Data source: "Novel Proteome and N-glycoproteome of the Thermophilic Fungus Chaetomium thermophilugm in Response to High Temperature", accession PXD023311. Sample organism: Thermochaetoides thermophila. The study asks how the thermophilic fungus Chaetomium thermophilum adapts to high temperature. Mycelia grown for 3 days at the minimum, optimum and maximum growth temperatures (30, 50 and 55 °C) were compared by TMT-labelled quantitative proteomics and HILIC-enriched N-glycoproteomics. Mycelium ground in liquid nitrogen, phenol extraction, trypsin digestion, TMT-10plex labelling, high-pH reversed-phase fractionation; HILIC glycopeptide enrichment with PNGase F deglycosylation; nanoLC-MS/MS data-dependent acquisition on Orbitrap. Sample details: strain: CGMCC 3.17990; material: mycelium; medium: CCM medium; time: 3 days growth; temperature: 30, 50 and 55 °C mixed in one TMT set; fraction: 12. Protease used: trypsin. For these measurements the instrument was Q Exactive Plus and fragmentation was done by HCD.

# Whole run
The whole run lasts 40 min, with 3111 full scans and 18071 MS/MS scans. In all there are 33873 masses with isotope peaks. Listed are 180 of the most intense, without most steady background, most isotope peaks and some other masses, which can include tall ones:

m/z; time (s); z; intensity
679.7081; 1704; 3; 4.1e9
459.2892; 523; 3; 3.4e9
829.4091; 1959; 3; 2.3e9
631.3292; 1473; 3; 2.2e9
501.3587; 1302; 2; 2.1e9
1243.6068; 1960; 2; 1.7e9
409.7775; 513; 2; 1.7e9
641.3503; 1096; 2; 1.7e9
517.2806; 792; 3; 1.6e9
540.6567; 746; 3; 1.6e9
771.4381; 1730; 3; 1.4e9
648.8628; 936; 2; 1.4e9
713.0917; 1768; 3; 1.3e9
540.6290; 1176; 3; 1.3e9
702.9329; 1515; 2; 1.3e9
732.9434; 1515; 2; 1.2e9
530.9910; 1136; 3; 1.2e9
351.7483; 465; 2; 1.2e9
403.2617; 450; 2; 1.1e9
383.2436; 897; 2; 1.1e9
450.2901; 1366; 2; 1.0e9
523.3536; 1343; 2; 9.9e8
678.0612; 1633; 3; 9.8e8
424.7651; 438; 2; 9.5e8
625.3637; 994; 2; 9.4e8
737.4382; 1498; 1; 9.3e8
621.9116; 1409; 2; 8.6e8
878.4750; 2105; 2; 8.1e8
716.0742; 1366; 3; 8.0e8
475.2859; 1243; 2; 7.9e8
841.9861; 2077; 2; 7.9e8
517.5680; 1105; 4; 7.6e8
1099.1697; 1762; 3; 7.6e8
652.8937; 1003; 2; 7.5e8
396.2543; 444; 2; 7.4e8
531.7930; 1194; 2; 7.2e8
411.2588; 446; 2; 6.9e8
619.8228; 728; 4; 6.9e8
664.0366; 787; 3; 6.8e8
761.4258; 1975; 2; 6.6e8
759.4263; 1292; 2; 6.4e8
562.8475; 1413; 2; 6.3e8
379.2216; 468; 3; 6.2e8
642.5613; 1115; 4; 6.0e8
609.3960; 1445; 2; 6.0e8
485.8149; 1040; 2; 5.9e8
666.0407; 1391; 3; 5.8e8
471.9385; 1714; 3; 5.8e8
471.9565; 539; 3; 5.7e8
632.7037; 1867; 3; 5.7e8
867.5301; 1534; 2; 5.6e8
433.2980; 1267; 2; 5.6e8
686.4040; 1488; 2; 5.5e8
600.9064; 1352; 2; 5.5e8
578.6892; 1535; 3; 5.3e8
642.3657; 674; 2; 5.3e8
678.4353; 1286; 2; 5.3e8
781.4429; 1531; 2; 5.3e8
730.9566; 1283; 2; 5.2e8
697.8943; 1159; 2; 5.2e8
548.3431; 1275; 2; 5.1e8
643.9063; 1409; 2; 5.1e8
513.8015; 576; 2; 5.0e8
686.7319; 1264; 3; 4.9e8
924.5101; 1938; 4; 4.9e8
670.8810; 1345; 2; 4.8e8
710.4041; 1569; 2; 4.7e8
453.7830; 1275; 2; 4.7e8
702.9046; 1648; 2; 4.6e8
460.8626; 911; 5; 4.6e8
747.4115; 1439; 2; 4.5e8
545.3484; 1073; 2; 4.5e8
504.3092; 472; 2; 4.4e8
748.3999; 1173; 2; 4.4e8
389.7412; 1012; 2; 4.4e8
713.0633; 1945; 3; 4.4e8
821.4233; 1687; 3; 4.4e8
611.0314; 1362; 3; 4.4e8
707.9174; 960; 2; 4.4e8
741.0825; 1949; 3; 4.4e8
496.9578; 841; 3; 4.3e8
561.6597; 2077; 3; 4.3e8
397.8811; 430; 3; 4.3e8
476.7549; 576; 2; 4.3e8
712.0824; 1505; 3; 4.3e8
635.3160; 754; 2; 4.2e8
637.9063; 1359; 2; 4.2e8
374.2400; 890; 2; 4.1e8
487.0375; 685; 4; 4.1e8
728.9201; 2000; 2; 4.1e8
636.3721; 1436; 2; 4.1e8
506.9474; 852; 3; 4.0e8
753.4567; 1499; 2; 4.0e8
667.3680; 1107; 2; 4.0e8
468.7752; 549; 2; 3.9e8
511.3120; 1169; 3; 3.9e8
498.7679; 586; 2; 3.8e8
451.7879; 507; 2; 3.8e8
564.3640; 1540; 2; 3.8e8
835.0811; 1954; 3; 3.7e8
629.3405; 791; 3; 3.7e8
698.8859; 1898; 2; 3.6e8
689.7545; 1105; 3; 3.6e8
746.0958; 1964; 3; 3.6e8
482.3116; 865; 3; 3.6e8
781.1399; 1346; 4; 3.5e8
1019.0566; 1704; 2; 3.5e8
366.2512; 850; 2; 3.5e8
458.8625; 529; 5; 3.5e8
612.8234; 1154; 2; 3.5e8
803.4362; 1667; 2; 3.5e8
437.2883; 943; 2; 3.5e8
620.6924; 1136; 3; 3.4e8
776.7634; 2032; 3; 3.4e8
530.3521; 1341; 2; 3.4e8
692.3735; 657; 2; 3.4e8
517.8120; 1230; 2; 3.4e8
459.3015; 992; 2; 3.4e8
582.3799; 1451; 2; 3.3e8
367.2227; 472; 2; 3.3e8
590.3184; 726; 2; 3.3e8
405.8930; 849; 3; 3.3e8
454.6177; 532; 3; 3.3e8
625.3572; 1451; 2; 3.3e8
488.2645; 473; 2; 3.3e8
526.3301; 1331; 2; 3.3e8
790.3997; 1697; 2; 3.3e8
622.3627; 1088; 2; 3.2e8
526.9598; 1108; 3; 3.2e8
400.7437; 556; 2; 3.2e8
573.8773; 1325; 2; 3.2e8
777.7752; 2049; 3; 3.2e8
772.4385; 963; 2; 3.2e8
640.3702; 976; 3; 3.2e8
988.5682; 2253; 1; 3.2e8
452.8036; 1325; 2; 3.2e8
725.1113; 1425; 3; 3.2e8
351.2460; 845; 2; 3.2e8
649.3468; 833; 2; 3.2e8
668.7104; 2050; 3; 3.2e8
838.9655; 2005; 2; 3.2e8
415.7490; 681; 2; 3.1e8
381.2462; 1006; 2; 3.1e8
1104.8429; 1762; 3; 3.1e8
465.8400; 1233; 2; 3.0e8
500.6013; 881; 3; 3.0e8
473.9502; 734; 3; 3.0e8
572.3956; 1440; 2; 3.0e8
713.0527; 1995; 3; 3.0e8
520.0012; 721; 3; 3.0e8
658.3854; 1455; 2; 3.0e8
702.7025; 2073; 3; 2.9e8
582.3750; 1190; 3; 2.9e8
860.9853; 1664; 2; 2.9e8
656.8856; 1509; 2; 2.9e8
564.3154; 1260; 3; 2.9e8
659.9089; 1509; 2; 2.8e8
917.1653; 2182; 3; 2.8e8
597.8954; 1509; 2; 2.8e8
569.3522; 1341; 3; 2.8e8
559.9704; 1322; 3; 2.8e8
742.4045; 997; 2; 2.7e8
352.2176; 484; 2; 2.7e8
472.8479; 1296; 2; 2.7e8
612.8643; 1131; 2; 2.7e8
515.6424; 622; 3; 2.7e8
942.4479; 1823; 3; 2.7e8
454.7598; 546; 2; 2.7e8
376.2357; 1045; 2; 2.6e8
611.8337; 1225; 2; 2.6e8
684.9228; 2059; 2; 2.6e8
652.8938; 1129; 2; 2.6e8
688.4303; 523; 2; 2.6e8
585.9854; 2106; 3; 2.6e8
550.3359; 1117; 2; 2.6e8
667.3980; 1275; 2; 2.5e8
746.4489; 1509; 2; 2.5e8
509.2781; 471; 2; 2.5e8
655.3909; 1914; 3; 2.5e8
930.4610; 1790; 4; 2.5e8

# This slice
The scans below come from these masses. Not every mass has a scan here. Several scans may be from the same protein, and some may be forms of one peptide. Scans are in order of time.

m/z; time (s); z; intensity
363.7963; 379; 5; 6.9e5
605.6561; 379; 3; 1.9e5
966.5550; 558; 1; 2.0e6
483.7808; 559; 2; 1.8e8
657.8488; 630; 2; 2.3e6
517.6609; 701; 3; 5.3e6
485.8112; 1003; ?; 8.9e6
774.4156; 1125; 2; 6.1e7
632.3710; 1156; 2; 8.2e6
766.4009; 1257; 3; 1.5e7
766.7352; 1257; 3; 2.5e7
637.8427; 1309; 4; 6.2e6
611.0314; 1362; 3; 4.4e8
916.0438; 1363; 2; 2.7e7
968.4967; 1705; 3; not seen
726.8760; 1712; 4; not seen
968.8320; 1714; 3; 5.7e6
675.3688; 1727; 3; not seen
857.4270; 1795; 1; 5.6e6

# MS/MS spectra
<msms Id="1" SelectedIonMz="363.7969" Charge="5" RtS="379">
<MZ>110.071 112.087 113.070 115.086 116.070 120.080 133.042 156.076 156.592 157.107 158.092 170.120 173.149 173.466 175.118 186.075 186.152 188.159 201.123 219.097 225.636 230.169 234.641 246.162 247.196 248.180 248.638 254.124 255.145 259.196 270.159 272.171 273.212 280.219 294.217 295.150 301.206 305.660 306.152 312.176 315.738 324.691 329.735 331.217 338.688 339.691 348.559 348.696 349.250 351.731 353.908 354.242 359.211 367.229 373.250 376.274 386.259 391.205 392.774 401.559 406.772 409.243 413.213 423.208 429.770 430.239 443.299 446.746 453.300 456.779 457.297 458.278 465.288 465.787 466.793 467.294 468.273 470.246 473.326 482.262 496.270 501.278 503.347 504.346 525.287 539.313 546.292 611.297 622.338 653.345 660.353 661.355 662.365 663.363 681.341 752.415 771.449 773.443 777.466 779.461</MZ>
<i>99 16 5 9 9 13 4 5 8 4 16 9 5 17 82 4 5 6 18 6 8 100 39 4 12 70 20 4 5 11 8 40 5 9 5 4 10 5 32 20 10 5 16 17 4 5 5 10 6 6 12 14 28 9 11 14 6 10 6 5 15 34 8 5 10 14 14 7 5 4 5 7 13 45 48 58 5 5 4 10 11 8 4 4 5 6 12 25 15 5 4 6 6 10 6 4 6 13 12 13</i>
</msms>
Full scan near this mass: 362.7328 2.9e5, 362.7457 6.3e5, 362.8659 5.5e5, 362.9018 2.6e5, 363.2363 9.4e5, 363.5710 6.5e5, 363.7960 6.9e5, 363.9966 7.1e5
Peak annotations:
m/z 175.12: y1
m/z 312.18: y2
m/z 156.59: y2^2+
m/z 525.29: y4
m/z 622.34: y5
m/z 446.75: y7^2+
m/z 482.26: y8^2+
m/z 546.29: y10^2+
m/z 660.35: y12^2+
m/z 359.21: b1
m/z 496.27: b2
m/z 248.64: b2^2+
m/z 611.30: b3
m/z 306.15: b3^2+
m/z 391.21: b5^2+
m/z 157.11: y1-18
m/z 158.09: y1-17
m/z 295.15: y2-17
m/z 331.22: a1
m/z 468.27: a2
m/z 110.07: immonium H
m/z 112.09: immonium R-17
m/z 230.17: cleaved tag
Proposed sequence: (+229.16)-Q(+0.98)HDIGAANRPNVHR
Confidence: 0.99
Source protein: S-adenosyl-L-methionine-dependent methyltransferase (CTHT_0029470, G0S859, Chaetomium thermophilum)

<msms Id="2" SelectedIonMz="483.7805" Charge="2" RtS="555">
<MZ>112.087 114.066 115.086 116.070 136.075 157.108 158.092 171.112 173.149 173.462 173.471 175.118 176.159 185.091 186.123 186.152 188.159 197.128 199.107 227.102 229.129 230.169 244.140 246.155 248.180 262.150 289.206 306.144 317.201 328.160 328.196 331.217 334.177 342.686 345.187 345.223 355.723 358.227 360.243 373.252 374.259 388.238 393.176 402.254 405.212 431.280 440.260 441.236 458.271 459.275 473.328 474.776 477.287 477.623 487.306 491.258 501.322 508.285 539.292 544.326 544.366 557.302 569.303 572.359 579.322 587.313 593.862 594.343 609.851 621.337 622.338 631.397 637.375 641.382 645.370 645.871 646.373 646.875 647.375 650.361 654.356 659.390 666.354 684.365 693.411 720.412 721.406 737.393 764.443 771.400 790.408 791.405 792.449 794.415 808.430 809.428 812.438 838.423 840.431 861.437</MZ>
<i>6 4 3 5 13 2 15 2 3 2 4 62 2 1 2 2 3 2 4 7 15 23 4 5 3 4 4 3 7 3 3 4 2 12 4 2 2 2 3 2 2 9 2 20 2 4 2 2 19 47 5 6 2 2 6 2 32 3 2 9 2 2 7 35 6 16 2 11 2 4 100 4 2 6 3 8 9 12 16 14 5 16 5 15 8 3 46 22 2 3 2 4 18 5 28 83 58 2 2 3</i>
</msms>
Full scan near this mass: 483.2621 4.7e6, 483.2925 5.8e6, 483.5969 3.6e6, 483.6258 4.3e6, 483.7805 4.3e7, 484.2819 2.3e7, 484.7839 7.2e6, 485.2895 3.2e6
Peak annotations:
m/z 175.12: y1
m/z 246.16: y2
m/z 345.22: y3
m/z 508.29: y4
m/z 579.32: y5
m/z 650.36: y6
m/z 317.20: b1
m/z 388.24: b2
m/z 459.28: b3
m/z 622.34: b4
m/z 721.41: b5
m/z 792.45: b6
m/z 157.11: y1-18
m/z 158.09: y1-17
m/z 229.13: y2-17
m/z 328.20: y3-17
m/z 491.26: y4-17
m/z 289.21: a1
m/z 360.24: a2
m/z 431.28: a3
m/z 594.34: a4
m/z 693.41: a5
m/z 764.44: a6
m/z 474.78: precursor-18^2+
m/z 306.14: internal AAY
m/z 334.18: internal AYV
m/z 405.21: internal AAYV
m/z 112.09: immonium R-17
m/z 136.08: immonium Y
m/z 230.17: cleaved tag
Proposed sequence: (+229.16)-SAAYVAR
Confidence: 0.99
Source protein: S-adenosylmethionine synthase (CTHT_0009260, G0S098, Chaetomium thermophilum)

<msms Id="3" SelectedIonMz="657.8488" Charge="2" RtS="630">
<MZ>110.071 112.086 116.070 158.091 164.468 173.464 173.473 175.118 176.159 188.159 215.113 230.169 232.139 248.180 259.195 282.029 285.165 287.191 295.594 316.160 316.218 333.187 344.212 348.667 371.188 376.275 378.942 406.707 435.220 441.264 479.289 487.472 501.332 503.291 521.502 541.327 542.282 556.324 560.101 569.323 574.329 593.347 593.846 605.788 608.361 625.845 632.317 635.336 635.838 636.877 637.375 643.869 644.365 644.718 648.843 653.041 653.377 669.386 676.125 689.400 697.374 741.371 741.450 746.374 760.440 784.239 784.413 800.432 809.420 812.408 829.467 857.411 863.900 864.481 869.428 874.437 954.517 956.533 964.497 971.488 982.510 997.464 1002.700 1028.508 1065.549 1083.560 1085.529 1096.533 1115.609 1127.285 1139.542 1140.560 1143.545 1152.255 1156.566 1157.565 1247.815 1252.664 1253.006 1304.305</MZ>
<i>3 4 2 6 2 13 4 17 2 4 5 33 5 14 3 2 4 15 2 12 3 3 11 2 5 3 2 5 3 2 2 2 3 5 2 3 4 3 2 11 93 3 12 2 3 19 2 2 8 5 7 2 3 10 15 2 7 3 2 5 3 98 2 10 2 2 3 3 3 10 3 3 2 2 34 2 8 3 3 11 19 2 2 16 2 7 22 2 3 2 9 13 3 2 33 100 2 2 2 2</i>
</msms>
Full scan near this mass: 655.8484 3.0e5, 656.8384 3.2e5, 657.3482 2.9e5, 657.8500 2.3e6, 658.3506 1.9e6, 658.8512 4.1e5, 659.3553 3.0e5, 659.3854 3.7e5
Peak annotations:
m/z 175.12: y1
m/z 232.14: y2
m/z 333.19: y3
m/z 503.29: y5
m/z 574.33: y6
m/z 746.37: y8
m/z 874.44: y9
m/z 971.49: y10
m/z 1028.51: y11
m/z 287.19: b1
m/z 344.21: b2
m/z 441.26: b3
m/z 569.32: b4
m/z 741.37: b6
m/z 812.41: b7
m/z 869.43: b8
m/z 982.51: b9
m/z 1083.56: b10
m/z 158.09: y1-17
m/z 215.11: y2-17
m/z 316.16: y3-17
m/z 556.32: y6-18
m/z 857.41: y9-17
m/z 964.50: b9-18
m/z 1065.55: b10-18
m/z 259.20: a1
m/z 316.22: a2
m/z 541.33: a4
m/z 784.41: a7
m/z 954.52: a9
m/z 648.84: precursor-18^2+
m/z 112.09: immonium R-17
m/z 230.17: cleaved tag
Proposed sequence: (+229.16)-GGPQGDAGLTGR
Confidence: 0.99
Source protein: S-adenosylmethionine synthase (CTHT_0009260, G0S098, Chaetomium thermophilum)

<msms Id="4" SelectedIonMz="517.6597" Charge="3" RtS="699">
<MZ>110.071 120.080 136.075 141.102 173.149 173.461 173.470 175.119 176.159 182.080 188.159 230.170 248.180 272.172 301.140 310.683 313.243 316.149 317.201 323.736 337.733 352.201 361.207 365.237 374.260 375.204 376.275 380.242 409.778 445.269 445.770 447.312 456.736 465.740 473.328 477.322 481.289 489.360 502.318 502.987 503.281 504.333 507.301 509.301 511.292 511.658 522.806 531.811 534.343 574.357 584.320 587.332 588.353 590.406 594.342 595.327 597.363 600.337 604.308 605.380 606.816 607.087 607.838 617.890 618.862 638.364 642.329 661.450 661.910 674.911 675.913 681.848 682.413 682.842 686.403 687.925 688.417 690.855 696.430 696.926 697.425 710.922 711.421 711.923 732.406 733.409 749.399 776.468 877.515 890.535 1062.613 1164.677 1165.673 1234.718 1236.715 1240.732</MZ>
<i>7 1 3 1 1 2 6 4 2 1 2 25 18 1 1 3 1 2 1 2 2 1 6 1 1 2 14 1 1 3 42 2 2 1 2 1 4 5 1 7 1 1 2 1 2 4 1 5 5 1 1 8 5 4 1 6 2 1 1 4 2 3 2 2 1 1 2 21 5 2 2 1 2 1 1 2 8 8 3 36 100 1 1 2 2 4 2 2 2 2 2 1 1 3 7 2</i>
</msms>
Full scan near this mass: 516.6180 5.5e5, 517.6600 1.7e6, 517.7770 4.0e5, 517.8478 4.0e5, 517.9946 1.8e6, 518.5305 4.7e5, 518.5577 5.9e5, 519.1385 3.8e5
Peak annotations:
m/z 376.28: y1
m/z 489.36: y2
m/z 590.41: y3
m/z 776.47: y5
m/z 877.52: y6
m/z 617.89: y7^2+
m/z 317.20: b1
m/z 337.73: b2^2+
m/z 890.54: b4
m/z 445.77: b4^2+
m/z 481.29: b5^2+
m/z 1062.61: b6
m/z 531.81: b6^2+
m/z 588.35: b7^2+
m/z 522.81: b6-18^2+
m/z 511.66: precursor-18^3+
m/z 230.17: cleaved tag
Proposed sequence: (+229.16)-SK(+229.16)TDATLK(+229.16)
Confidence: 0.99
Source protein: LisH domain-containing protein (CTHT_0047260, G0S9V0, Chaetomium thermophilum)

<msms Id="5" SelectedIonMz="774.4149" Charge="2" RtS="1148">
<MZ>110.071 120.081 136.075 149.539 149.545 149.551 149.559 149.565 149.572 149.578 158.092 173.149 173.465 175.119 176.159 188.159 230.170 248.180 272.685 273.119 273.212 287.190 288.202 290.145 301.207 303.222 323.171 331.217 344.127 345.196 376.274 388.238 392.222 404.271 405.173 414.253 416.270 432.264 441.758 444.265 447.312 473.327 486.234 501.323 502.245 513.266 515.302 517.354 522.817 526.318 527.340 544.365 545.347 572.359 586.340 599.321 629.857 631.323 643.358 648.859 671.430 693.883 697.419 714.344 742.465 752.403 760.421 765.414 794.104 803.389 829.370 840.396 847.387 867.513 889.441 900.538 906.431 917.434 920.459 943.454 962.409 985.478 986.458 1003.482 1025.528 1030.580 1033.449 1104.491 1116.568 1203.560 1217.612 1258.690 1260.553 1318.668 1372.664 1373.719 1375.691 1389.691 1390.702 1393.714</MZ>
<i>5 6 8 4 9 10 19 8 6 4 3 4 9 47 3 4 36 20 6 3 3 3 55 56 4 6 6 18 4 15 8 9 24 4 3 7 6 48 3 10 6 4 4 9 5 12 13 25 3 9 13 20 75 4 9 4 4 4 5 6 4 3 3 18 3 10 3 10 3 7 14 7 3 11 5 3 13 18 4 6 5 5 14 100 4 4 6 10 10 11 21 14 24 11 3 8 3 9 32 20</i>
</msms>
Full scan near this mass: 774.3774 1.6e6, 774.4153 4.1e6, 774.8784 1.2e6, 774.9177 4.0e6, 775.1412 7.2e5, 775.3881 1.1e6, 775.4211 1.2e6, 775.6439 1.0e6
Peak annotations:
m/z 175.12: y1
m/z 290.15: y2
m/z 405.17: y3
m/z 906.43: y7
m/z 1003.48: y8
m/z 502.25: y8^2+
m/z 1116.57: y9
m/z 1217.61: y10
m/z 331.22: b1
m/z 432.26: b2
m/z 545.35: b3
m/z 867.51: b6
m/z 1030.58: b7
m/z 1258.69: b9
m/z 1373.72: b10
m/z 158.09: y1-17
m/z 273.12: y2-17
m/z 985.48: y8-18
m/z 986.46: y8-17
m/z 414.25: b2-18
m/z 527.34: b3-18
m/z 303.22: a1
m/z 404.27: a2
m/z 517.35: a3
m/z 765.41: precursor-18^2+
m/z 323.17: internal PPQ
m/z 486.23: internal PPQY
m/z 599.32: internal PPQYL
m/z 714.34: internal PPQYLD
m/z 136.08: immonium Y
m/z 230.17: cleaved tag
Proposed sequence: (+229.16)-TTIPPQYLDDR
Confidence: 0.99
Source protein: S-adenosylmethionine synthase (CTHT_0009260, G0S098, Chaetomium thermophilum)

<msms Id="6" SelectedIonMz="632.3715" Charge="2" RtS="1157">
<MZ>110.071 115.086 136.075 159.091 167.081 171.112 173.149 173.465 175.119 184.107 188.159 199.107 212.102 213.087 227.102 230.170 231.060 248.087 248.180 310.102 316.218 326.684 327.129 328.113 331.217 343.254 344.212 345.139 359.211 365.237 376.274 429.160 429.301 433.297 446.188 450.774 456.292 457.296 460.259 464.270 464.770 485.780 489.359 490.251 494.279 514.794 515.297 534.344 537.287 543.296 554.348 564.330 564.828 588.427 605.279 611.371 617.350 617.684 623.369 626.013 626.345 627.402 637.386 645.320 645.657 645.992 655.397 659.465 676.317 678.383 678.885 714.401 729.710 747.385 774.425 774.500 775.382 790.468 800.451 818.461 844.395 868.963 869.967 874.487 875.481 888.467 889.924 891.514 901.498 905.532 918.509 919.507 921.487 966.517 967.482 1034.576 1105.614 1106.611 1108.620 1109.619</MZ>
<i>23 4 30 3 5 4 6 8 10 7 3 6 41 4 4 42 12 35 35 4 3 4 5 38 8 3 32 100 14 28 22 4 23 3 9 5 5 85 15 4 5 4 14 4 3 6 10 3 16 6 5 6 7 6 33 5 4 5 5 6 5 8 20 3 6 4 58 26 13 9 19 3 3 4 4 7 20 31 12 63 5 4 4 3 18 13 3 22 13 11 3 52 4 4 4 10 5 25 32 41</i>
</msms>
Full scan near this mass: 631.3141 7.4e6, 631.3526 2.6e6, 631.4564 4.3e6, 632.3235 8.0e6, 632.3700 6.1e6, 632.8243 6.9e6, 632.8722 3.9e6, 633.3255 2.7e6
Peak annotations:
m/z 376.27: y1
m/z 489.36: y2
m/z 588.43: y3
m/z 659.47: y4
m/z 905.53: y6
m/z 359.21: b1
m/z 490.25: b2
m/z 605.28: b3
m/z 676.32: b4
m/z 775.38: b5
m/z 888.47: b6
m/z 331.22: a1
m/z 747.39: a5
m/z 623.37: precursor-18^2+
m/z 230.17: cleaved tag
Proposed sequence: (+229.16)-EMDAVIK(+229.16)
Confidence: 0.90
Source protein: GPI ethanolamine phosphate transferase 2 (CTHT_0070300, G0SHK1, Chaetomium thermophilum)

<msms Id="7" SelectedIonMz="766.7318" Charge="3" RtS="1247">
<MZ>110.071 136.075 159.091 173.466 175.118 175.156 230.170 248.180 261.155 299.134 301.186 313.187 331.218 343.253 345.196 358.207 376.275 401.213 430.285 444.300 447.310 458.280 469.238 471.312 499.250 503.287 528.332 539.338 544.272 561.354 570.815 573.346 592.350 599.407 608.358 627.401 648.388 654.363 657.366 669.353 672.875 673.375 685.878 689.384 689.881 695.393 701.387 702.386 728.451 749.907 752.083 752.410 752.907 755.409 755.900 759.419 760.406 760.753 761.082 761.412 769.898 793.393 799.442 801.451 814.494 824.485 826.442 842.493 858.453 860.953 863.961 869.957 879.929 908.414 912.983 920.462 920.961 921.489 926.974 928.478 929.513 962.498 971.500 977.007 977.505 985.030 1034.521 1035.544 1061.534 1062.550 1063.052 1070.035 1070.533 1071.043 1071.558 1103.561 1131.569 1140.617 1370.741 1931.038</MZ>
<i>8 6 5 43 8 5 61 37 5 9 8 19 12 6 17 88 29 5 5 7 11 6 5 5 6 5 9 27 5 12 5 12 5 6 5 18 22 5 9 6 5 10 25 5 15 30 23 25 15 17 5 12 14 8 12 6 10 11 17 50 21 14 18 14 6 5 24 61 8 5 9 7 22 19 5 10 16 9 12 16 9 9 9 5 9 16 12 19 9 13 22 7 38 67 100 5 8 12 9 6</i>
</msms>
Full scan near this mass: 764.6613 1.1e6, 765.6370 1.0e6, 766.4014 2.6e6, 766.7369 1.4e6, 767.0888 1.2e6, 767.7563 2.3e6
Peak annotations:
m/z 376.28: y1
m/z 539.34: y2
m/z 654.36: y3
m/z 858.45: y5
m/z 608.36: y6^2+
m/z 695.39: y8^2+
m/z 752.91: y9^2+
m/z 920.46: y12^2+
m/z 977.01: y13^2+
m/z 345.20: b1
m/z 458.28: b2
m/z 793.39: b5
m/z 908.41: b6
m/z 879.93: b12^2+
m/z 430.29: a2
m/z 136.08: immonium Y
m/z 230.17: cleaved tag
m/z 920.96: y12^2+ 13C
m/z 977.51: y13^2+ 13C
Proposed sequence: (+229.16)-DIGYDDSSK(+229.16)GFDYK(+229.16) with an M+1 precursor
Confidence: 0.99
Source protein: S-adenosylmethionine synthase (CTHT_0009260, G0S098, Chaetomium thermophilum)

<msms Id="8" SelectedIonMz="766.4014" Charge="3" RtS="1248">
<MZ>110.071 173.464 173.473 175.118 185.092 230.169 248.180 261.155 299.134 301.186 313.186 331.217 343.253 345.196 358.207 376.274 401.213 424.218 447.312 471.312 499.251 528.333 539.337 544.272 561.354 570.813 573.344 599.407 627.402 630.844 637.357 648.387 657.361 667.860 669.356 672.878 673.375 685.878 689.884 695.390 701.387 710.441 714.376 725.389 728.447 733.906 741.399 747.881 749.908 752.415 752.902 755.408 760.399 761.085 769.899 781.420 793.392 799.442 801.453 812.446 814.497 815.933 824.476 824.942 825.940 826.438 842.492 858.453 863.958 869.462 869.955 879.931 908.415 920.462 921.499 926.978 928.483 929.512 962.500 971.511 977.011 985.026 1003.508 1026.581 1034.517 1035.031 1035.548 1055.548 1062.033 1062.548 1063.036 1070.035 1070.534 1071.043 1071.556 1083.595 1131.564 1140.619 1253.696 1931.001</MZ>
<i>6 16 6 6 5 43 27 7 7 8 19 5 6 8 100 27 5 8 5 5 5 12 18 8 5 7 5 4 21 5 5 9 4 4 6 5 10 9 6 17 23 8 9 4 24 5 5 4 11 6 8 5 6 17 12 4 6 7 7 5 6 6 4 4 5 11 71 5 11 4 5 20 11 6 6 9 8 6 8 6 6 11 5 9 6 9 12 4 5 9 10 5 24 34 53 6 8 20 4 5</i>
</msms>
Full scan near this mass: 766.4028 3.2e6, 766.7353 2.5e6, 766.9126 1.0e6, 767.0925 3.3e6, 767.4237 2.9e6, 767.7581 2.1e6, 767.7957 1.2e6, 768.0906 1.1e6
Peak annotations:
m/z 376.27: y1
m/z 539.34: y2
m/z 858.45: y5
m/z 695.39: y8^2+
m/z 752.90: y9^2+
m/z 920.46: y12^2+
m/z 977.01: y13^2+
m/z 345.20: b1
m/z 793.39: b5
m/z 908.42: b6
m/z 879.93: b12^2+
m/z 760.40: precursor-18^3+
m/z 230.17: cleaved tag
Proposed sequence: (+229.16)-DIGYDDSSK(+229.16)GFDYK(+229.16)
Confidence: 0.90
Source protein: S-adenosylmethionine synthase (CTHT_0009260, G0S098, Chaetomium thermophilum)

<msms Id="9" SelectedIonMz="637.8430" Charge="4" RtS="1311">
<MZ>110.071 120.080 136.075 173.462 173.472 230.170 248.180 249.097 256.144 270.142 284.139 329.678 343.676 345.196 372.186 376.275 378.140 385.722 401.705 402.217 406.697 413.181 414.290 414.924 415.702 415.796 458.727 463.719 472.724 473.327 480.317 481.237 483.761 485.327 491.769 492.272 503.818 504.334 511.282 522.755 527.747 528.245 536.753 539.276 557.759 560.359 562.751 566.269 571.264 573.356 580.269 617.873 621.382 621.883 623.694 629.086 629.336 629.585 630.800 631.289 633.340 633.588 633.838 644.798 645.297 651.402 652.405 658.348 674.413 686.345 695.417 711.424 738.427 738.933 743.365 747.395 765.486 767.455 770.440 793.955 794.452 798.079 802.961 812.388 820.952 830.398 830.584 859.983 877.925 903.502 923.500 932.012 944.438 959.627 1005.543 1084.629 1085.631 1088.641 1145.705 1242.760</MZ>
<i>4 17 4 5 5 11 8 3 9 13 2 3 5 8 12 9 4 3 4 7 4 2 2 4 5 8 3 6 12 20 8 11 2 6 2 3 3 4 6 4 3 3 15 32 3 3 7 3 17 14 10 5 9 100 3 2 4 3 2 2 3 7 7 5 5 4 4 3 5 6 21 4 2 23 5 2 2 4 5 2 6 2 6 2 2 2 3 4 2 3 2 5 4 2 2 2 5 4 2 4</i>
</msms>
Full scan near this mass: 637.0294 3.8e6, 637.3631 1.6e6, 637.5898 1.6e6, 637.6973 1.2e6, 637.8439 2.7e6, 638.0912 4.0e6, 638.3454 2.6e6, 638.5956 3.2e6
Peak annotations:
m/z 376.28: y1
m/z 473.33: y2
m/z 830.58: y3
m/z 415.80: y3^2+
m/z 959.63: y4
m/z 480.32: y4^2+
m/z 1145.71: y5
m/z 573.36: y5^2+
m/z 1242.76: y6
m/z 621.88: y6^2+
m/z 414.92: y6^3+
m/z 695.42: y7^2+
m/z 738.93: y8^2+
m/z 802.96: y9^2+
m/z 859.98: y10^2+
m/z 903.50: y11^2+
m/z 932.01: y12^2+
m/z 1005.54: y13^2+
m/z 345.20: b1
m/z 402.22: b2
m/z 539.28: b3
m/z 270.14: b3^2+
m/z 686.35: b4
m/z 343.68: b4^2+
m/z 743.37: b5
m/z 372.19: b5^2+
m/z 830.40: b6
m/z 415.70: b6^2+
m/z 944.44: b7
m/z 472.72: b7^2+
m/z 536.75: b8^2+
m/z 580.27: b9^2+
m/z 793.96: y9-18^2+
m/z 794.45: y9-17^2+
m/z 923.50: y12-17^2+
m/z 812.39: b6-18
m/z 406.70: b6-18^2+
m/z 463.72: b7-18^2+
m/z 527.75: b8-18^2+
m/z 528.25: b8-17^2+
m/z 571.26: b9-18^2+
m/z 644.80: b10-18^2+
m/z 511.28: a3
m/z 658.35: a4
m/z 633.34: precursor-18^4+
m/z 633.59: precursor-17^4+
m/z 256.14: internal PW-28
m/z 284.14: internal PW
m/z 413.18: internal PWE
m/z 770.44: internal PWEK(+229.16)
m/z 110.07: immonium H
m/z 120.08: immonium F
m/z 230.17: cleaved tag
m/z 633.84: precursor-17^4+ 13C
m/z 645.30: b10-18^2+ 13C
Proposed sequence: (+229.16)-N(+0.98)GHFGSNQSFPWEK(+229.16)PK(+229.16)
Confidence: 0.99
Source protein: S-adenosylmethionine synthase (CTHT_0009260, G0S098, Chaetomium thermophilum)

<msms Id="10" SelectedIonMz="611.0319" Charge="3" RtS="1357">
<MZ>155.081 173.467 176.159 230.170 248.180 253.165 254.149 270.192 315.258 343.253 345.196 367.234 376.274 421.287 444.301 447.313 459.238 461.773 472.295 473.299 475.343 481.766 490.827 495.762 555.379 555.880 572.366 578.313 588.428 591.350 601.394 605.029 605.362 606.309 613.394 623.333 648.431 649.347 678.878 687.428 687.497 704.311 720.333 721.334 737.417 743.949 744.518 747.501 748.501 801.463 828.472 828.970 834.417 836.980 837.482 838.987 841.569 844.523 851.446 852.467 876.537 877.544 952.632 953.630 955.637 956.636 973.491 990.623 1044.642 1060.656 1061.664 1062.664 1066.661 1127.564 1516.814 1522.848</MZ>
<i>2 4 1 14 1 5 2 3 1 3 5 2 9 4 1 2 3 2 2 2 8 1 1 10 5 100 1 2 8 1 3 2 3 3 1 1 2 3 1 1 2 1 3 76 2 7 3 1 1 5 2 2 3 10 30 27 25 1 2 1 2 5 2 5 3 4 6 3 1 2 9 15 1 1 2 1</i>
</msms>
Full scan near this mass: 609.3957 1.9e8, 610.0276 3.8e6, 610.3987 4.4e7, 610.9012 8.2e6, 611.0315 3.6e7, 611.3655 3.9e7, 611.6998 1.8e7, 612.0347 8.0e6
Peak annotations:
m/z 376.27: y1
m/z 475.34: y2
m/z 588.43: y3
m/z 687.50: y4
m/z 744.52: y5
m/z 841.57: y6
m/z 421.29: y6^2+
m/z 555.88: y8^2+
m/z 613.39: y9^2+
m/z 743.95: y11^2+
m/z 345.20: b1
m/z 459.24: b2
m/z 606.31: b3
m/z 721.33: b4
m/z 834.42: b5
m/z 495.76: b6^2+
m/z 678.88: b10^2+
m/z 490.83: y7-17^2+
m/z 704.31: b4-17
m/z 973.49: b6-17
m/z 1127.56: b8-17
m/z 578.31: a3
m/z 605.03: precursor-18^3+
m/z 605.36: precursor-17^3+
m/z 155.08: internal PG
m/z 254.15: internal PGV
m/z 270.19: internal LR
m/z 367.23: internal PGVI
m/z 230.17: cleaved tag
Proposed sequence: (+229.16)-DNFDLRPGVIVK(+229.16)
Confidence: 0.99
Source protein: S-adenosylmethionine synthase (CTHT_0009260, G0S098, Chaetomium thermophilum)

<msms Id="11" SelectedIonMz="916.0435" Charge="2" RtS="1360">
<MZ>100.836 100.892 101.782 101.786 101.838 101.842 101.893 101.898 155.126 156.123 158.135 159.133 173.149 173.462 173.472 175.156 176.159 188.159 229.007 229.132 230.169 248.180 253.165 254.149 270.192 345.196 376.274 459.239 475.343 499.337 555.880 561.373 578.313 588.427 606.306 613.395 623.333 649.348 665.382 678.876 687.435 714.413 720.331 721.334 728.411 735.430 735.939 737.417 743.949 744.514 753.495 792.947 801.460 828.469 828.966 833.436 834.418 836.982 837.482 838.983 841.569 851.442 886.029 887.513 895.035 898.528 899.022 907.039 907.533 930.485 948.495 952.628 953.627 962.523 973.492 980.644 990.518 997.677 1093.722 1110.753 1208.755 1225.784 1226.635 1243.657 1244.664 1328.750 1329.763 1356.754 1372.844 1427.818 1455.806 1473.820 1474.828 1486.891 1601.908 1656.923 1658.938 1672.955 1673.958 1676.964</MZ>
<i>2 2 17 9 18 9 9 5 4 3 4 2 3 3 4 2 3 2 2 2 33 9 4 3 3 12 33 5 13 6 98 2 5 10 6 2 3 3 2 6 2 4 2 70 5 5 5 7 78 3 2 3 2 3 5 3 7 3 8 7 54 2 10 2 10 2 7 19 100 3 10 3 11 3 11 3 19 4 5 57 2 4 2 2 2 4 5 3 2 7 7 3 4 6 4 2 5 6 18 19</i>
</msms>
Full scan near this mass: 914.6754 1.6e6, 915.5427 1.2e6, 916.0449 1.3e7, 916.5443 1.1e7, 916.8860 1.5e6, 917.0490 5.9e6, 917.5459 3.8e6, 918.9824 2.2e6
Same neutral mass as scan 10, at another charge and at about the same time. Recurring here: that scan's y1, y2, y3, y5, y6, y8^2+, y9^2+ and y11^2+.
Peak annotations:
m/z 376.27: y1
m/z 475.34: y2
m/z 588.43: y3
m/z 744.51: y5
m/z 841.57: y6
m/z 997.68: y7
m/z 499.34: y7^2+
m/z 1110.75: y8
m/z 555.88: y8^2+
m/z 1225.78: y9
m/z 613.40: y9^2+
m/z 1372.84: y10
m/z 1486.89: y11
m/z 743.95: y11^2+
m/z 345.20: b1
m/z 459.24: b2
m/z 606.31: b3
m/z 721.33: b4
m/z 834.42: b5
m/z 990.52: b6
m/z 1243.66: b9
m/z 1356.75: b10
m/z 678.88: b10^2+
m/z 1455.81: b11
m/z 728.41: b11^2+
m/z 980.64: y7-17
m/z 1093.72: y8-17
m/z 1208.76: y9-17
m/z 735.43: y11-17^2+
m/z 973.49: b6-17
m/z 1226.64: b9-17
m/z 578.31: a3
m/z 962.52: a6
m/z 1328.75: a10
m/z 1427.82: a11
m/z 907.04: precursor-18^2+
m/z 907.53: precursor-17^2+
m/z 254.15: internal PGV
m/z 270.19: internal LR
m/z 230.17: cleaved tag
m/z 1244.66: b9 13C
m/z 1329.76: a10 13C
Proposed sequence: (+229.16)-DNFDLRPGVIVK(+229.16)
Confidence: 0.99
Source protein: S-adenosylmethionine synthase (CTHT_0009260, G0S098, Chaetomium thermophilum)

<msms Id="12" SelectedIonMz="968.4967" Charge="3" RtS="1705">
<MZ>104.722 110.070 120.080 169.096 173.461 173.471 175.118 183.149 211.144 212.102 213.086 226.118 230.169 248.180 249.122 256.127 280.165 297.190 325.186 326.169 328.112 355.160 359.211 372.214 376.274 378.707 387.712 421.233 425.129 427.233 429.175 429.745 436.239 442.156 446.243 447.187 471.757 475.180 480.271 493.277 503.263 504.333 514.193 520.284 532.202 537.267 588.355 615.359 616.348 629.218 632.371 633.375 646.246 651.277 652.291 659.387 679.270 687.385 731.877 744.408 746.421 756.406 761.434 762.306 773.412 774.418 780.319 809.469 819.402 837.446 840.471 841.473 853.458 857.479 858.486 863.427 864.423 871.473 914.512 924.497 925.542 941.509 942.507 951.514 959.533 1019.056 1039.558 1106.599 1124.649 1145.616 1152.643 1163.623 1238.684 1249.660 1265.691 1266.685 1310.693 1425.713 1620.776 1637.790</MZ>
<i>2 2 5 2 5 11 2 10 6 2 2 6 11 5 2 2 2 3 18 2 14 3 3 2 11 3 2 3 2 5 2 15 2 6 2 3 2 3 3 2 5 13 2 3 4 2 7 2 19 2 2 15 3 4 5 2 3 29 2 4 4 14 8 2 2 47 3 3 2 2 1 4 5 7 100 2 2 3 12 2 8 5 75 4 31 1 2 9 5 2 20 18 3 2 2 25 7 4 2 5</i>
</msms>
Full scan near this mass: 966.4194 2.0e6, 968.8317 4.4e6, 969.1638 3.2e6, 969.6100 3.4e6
Peak annotations:
m/z 376.27: y1
m/z 504.33: y2
m/z 633.38: y3
m/z 761.43: y4
m/z 858.49: y5
m/z 429.75: y5^2+
m/z 959.53: y6
m/z 480.27: y6^2+
m/z 1106.60: y7
m/z 1163.62: y8
m/z 1310.69: y9
m/z 1425.71: y10
m/z 1637.79: y12
m/z 819.40: y12^2+
m/z 359.21: b1
m/z 446.24: b2
m/z 503.26: b3
m/z 616.35: b4
m/z 687.39: b5
m/z 774.42: b6
m/z 871.47: b7
m/z 942.51: b8
m/z 1039.56: b9
m/z 1152.64: b10
m/z 1266.69: b11
m/z 615.36: y3-18
m/z 744.41: y4-17
m/z 372.21: y4-18^2+
m/z 840.47: y5-18
m/z 421.23: y5-17^2+
m/z 471.76: y6-17^2+
m/z 1145.62: y8-18
m/z 1620.78: y12-17
m/z 756.41: b6-18
m/z 853.46: b7-18
m/z 924.50: b8-18
m/z 1249.66: b11-17
m/z 588.36: a4
m/z 659.39: a5
m/z 746.42: a6
m/z 914.51: a8
m/z 1124.65: a10
m/z 1238.68: a11
m/z 169.10: internal PA
m/z 183.15: internal PI-28
m/z 211.14: internal PI
m/z 212.10: internal NP
m/z 213.09: internal PD
m/z 226.12: internal PQ
m/z 249.12: internal FT
m/z 256.13: internal ASP
m/z 325.19: internal PIN
m/z 328.11: internal PDD
m/z 355.16: internal PQE
m/z 442.16: internal NPDD
m/z 475.18: internal PDDF
m/z 493.28: internal PAPIN
m/z 532.20: internal PDDFG
m/z 537.27: internal PINPD
m/z 652.29: internal PINPDD
m/z 679.27: internal PDDFGF
m/z 120.08: immonium F
m/z 230.17: cleaved tag
Proposed sequence: (+229.16)-ESGIASPAPINPDDFGFTPQEQK(+229.16)
Confidence: 0.99
Source protein: Major facilitator superfamily (MFS) profile domain-containing protein (CTHT_0016840, G0S2D4, Chaetomium thermophilum)

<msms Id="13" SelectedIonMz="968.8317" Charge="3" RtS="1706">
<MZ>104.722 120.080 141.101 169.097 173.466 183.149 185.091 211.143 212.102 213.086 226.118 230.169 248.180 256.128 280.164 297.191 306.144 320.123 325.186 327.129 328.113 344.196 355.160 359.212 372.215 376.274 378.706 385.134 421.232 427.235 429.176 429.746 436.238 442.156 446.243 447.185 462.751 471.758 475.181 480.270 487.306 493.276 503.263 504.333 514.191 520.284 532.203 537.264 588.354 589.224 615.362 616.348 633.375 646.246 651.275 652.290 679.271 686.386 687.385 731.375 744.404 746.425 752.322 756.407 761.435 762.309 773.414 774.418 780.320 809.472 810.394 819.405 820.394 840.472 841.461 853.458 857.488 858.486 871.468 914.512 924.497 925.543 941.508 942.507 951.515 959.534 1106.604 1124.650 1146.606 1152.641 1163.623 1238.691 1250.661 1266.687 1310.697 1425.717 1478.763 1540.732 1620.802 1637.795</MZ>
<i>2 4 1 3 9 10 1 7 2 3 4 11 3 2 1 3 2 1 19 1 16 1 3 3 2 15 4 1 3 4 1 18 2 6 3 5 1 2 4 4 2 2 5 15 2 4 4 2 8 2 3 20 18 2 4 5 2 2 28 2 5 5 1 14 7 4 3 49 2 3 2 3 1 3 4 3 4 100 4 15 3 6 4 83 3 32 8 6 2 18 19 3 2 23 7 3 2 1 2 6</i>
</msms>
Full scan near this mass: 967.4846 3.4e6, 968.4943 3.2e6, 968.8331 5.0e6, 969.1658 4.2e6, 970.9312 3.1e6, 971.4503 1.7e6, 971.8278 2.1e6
Peak annotations:
m/z 376.27: y1
m/z 504.33: y2
m/z 633.38: y3
m/z 761.44: y4
m/z 858.49: y5
m/z 429.75: y5^2+
m/z 959.53: y6
m/z 480.27: y6^2+
m/z 1106.60: y7
m/z 1163.62: y8
m/z 1310.70: y9
m/z 1425.72: y10
m/z 1540.73: y11
m/z 1637.80: y12
m/z 819.41: y12^2+
m/z 359.21: b1
m/z 446.24: b2
m/z 503.26: b3
m/z 616.35: b4
m/z 687.39: b5
m/z 774.42: b6
m/z 871.47: b7
m/z 942.51: b8
m/z 1152.64: b10
m/z 1266.69: b11
m/z 1478.76: b13
m/z 487.31: y2-17
m/z 615.36: y3-18
m/z 744.40: y4-17
m/z 372.22: y4-18^2+
m/z 840.47: y5-18
m/z 841.46: y5-17
m/z 421.23: y5-17^2+
m/z 471.76: y6-17^2+
m/z 1146.61: y8-17
m/z 810.39: y12-18^2+
m/z 756.41: b6-18
m/z 853.46: b7-18
m/z 924.50: b8-18
m/z 588.35: a4
m/z 746.43: a6
m/z 914.51: a8
m/z 1124.65: a10
m/z 1238.69: a11
m/z 141.10: internal PA-28
m/z 169.10: internal PA
m/z 183.15: internal PI-28
m/z 185.09: internal SP
m/z 211.14: internal PI
m/z 212.10: internal NP
m/z 213.09: internal PD
m/z 226.12: internal PQ
m/z 256.13: internal ASP
m/z 306.14: internal GFT
m/z 320.12: internal DFG
m/z 325.19: internal PIN
m/z 327.13: internal NPD
m/z 328.11: internal PDD
m/z 355.16: internal PQE
m/z 442.16: internal NPDD
m/z 475.18: internal PDDF
m/z 493.28: internal PAPIN
m/z 532.20: internal PDDFG
m/z 537.26: internal PINPD
m/z 652.29: internal PINPDD
m/z 679.27: internal PDDFGF
m/z 120.08: immonium F
m/z 230.17: cleaved tag
Proposed sequence: (+229.16)-ESGIASPAPINPDDFGFTPQEQK(+229.16) with an M+1 precursor
Confidence: 0.99
Source protein: Major facilitator superfamily (MFS) profile domain-containing protein (CTHT_0016840, G0S2D4, Chaetomium thermophilum)

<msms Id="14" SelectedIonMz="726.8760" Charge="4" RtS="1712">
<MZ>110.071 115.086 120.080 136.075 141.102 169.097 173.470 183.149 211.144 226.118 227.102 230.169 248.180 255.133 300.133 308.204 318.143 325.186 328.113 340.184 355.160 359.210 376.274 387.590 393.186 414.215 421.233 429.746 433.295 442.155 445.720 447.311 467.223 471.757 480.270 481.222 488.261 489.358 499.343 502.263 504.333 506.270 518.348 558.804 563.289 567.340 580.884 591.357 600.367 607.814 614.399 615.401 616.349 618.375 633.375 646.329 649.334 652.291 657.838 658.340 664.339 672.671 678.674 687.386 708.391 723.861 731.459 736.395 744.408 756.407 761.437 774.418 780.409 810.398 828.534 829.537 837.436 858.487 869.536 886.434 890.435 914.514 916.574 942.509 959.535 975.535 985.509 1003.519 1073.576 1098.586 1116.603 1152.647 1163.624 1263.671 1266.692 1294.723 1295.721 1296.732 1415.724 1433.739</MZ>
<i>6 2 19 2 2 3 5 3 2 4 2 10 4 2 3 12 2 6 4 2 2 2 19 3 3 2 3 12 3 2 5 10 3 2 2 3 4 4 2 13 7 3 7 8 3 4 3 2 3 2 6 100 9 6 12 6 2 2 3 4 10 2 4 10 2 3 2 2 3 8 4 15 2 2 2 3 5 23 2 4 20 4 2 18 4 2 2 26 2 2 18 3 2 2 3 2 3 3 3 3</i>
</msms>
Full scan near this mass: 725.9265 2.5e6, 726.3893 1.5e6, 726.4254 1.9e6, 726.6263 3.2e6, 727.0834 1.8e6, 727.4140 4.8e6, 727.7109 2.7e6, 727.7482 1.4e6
Peak annotations:
m/z 376.27: y1
m/z 504.33: y2
m/z 633.38: y3
m/z 761.44: y4
m/z 858.49: y5
m/z 429.75: y5^2+
m/z 959.54: y6
m/z 480.27: y6^2+
m/z 1163.62: y8
m/z 359.21: b1
m/z 616.35: b4
m/z 687.39: b5
m/z 774.42: b6
m/z 942.51: b8
m/z 1152.65: b10
m/z 1266.69: b11
m/z 744.41: y4-17
m/z 421.23: y5-17^2+
m/z 471.76: y6-17^2+
m/z 810.40: y12-18^2+
m/z 756.41: b6-18
m/z 914.51: a8
m/z 325.19: internal PIN
m/z 328.11: internal PDD
m/z 355.16: internal PQE
m/z 442.16: internal NPDD
m/z 652.29: internal PINPDD
m/z 120.08: immonium F
m/z 230.17: cleaved tag
Proposed sequence: (+229.16)-ESGIASPAPINPDDFGFTPQEQK(+229.16) with an M+1 precursor
Confidence: 0.99
Source protein: Major facilitator superfamily (MFS) profile domain-containing protein (CTHT_0016840, G0S2D4, Chaetomium thermophilum)

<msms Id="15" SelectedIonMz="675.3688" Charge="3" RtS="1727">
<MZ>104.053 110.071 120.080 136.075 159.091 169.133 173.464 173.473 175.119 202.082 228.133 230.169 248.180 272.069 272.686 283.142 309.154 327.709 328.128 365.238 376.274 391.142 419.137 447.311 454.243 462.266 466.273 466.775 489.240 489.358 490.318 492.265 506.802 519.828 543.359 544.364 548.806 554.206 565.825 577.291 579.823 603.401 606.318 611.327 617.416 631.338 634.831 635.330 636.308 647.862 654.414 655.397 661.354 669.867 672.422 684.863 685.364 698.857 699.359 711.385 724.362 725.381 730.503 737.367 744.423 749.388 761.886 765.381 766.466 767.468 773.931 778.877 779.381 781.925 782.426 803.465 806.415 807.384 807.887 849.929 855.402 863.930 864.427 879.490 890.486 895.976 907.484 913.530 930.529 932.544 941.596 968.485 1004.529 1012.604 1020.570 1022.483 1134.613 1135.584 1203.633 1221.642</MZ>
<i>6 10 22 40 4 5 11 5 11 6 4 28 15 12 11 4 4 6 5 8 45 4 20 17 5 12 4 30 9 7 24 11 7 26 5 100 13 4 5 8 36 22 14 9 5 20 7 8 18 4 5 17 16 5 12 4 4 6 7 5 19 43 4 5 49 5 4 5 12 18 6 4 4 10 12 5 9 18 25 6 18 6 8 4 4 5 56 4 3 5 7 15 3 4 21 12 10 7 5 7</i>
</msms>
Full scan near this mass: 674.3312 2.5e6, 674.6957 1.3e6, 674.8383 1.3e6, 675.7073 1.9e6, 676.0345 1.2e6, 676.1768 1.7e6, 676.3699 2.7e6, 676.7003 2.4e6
Peak annotations:
m/z 376.27: y1
m/z 447.31: y2
m/z 544.36: y3
m/z 272.69: y3^2+
m/z 672.42: y4
m/z 803.47: y5
m/z 890.49: y6
m/z 1004.53: y7
m/z 631.34: b3
m/z 744.42: b4
m/z 907.48: b5
m/z 1020.57: b6
m/z 1134.61: b7
m/z 1221.64: b8
m/z 654.41: y4-18
m/z 655.40: y4-17
m/z 1203.63: b8-18
m/z 879.49: a5
m/z 104.05: immonium M
m/z 136.08: immonium Y
m/z 159.09: immonium W
m/z 230.17: cleaved tag
Proposed sequence: (+229.16)-WSQLYLNSMQPAK(+229.16)
Confidence: 0.99
Source protein: S-adenosyl-L-methionine-dependent methyltransferase (CTHT_0029470, G0S859, Chaetomium thermophilum)

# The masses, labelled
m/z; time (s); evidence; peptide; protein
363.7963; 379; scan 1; (+229.16)-Q(+0.98)HDIGAANRPNVHR; S-adenosyl-L-methionine-dependent methyltransferase (G0S859)
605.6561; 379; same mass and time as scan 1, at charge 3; (+229.16)-Q(+0.98)HDIGAANRPNVHR; S-adenosyl-L-methionine-dependent methyltransferase (G0S859)
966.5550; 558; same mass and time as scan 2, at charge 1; (+229.16)-SAAYVAR; S-adenosylmethionine synthase (G0S098)
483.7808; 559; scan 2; (+229.16)-SAAYVAR; S-adenosylmethionine synthase (G0S098)
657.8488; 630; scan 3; (+229.16)-GGPQGDAGLTGR; S-adenosylmethionine synthase (G0S098)
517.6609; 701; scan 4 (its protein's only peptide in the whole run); (+229.16)-SK(+229.16)TDATLK(+229.16); LisH domain-containing protein (G0S9V0) (rests on one peptide)
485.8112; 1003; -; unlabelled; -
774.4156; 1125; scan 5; (+229.16)-TTIPPQYLDDR; S-adenosylmethionine synthase (G0S098)
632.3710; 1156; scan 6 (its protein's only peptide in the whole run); (+229.16)-EMDAVIK(+229.16); GPI ethanolamine phosphate transferase 2 (G0SHK1) (rests on one peptide)
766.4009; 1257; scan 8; (+229.16)-DIGYDDSSK(+229.16)GFDYK(+229.16); S-adenosylmethionine synthase (G0S098)
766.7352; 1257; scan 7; (+229.16)-DIGYDDSSK(+229.16)GFDYK(+229.16) with an M+1 precursor; S-adenosylmethionine synthase (G0S098)
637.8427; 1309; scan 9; (+229.16)-N(+0.98)GHFGSNQSFPWEK(+229.16)PK(+229.16); S-adenosylmethionine synthase (G0S098)
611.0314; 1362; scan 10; (+229.16)-DNFDLRPGVIVK(+229.16); S-adenosylmethionine synthase (G0S098)
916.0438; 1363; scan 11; (+229.16)-DNFDLRPGVIVK(+229.16); S-adenosylmethionine synthase (G0S098)
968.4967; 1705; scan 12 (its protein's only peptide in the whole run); (+229.16)-ESGIASPAPINPDDFGFTPQEQK(+229.16); Major facilitator superfamily (MFS) profile domain-containing protein (G0S2D4) (rests on one peptide)
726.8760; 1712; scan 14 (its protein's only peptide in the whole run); (+229.16)-ESGIASPAPINPDDFGFTPQEQK(+229.16) with an M+1 precursor; Major facilitator superfamily (MFS) profile domain-containing protein (G0S2D4) (rests on one peptide)
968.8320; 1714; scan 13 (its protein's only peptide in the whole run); (+229.16)-ESGIASPAPINPDDFGFTPQEQK(+229.16) with an M+1 precursor; Major facilitator superfamily (MFS) profile domain-containing protein (G0S2D4) (rests on one peptide)
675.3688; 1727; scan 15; (+229.16)-WSQLYLNSMQPAK(+229.16); S-adenosyl-L-methionine-dependent methyltransferase (G0S859)
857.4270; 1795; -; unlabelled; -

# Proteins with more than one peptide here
- Scans 1 and 15: 2 peptides of S-adenosyl-L-methionine-dependent methyltransferase (CTHT_0029470, G0S859, Chaetomium thermophilum). These scans cover residues 213-225 and 263-276 of its 315 residues.
- Scans 2, 3, 5, 7, 8, 9, 10 and 11: 6 peptides of S-adenosylmethionine synthase (CTHT_0009260, G0S098, Chaetomium thermophilum). These scans cover residues 92-105, 232-242, 256-267, 296-302, 354-365 and 380-395 of its 399 residues.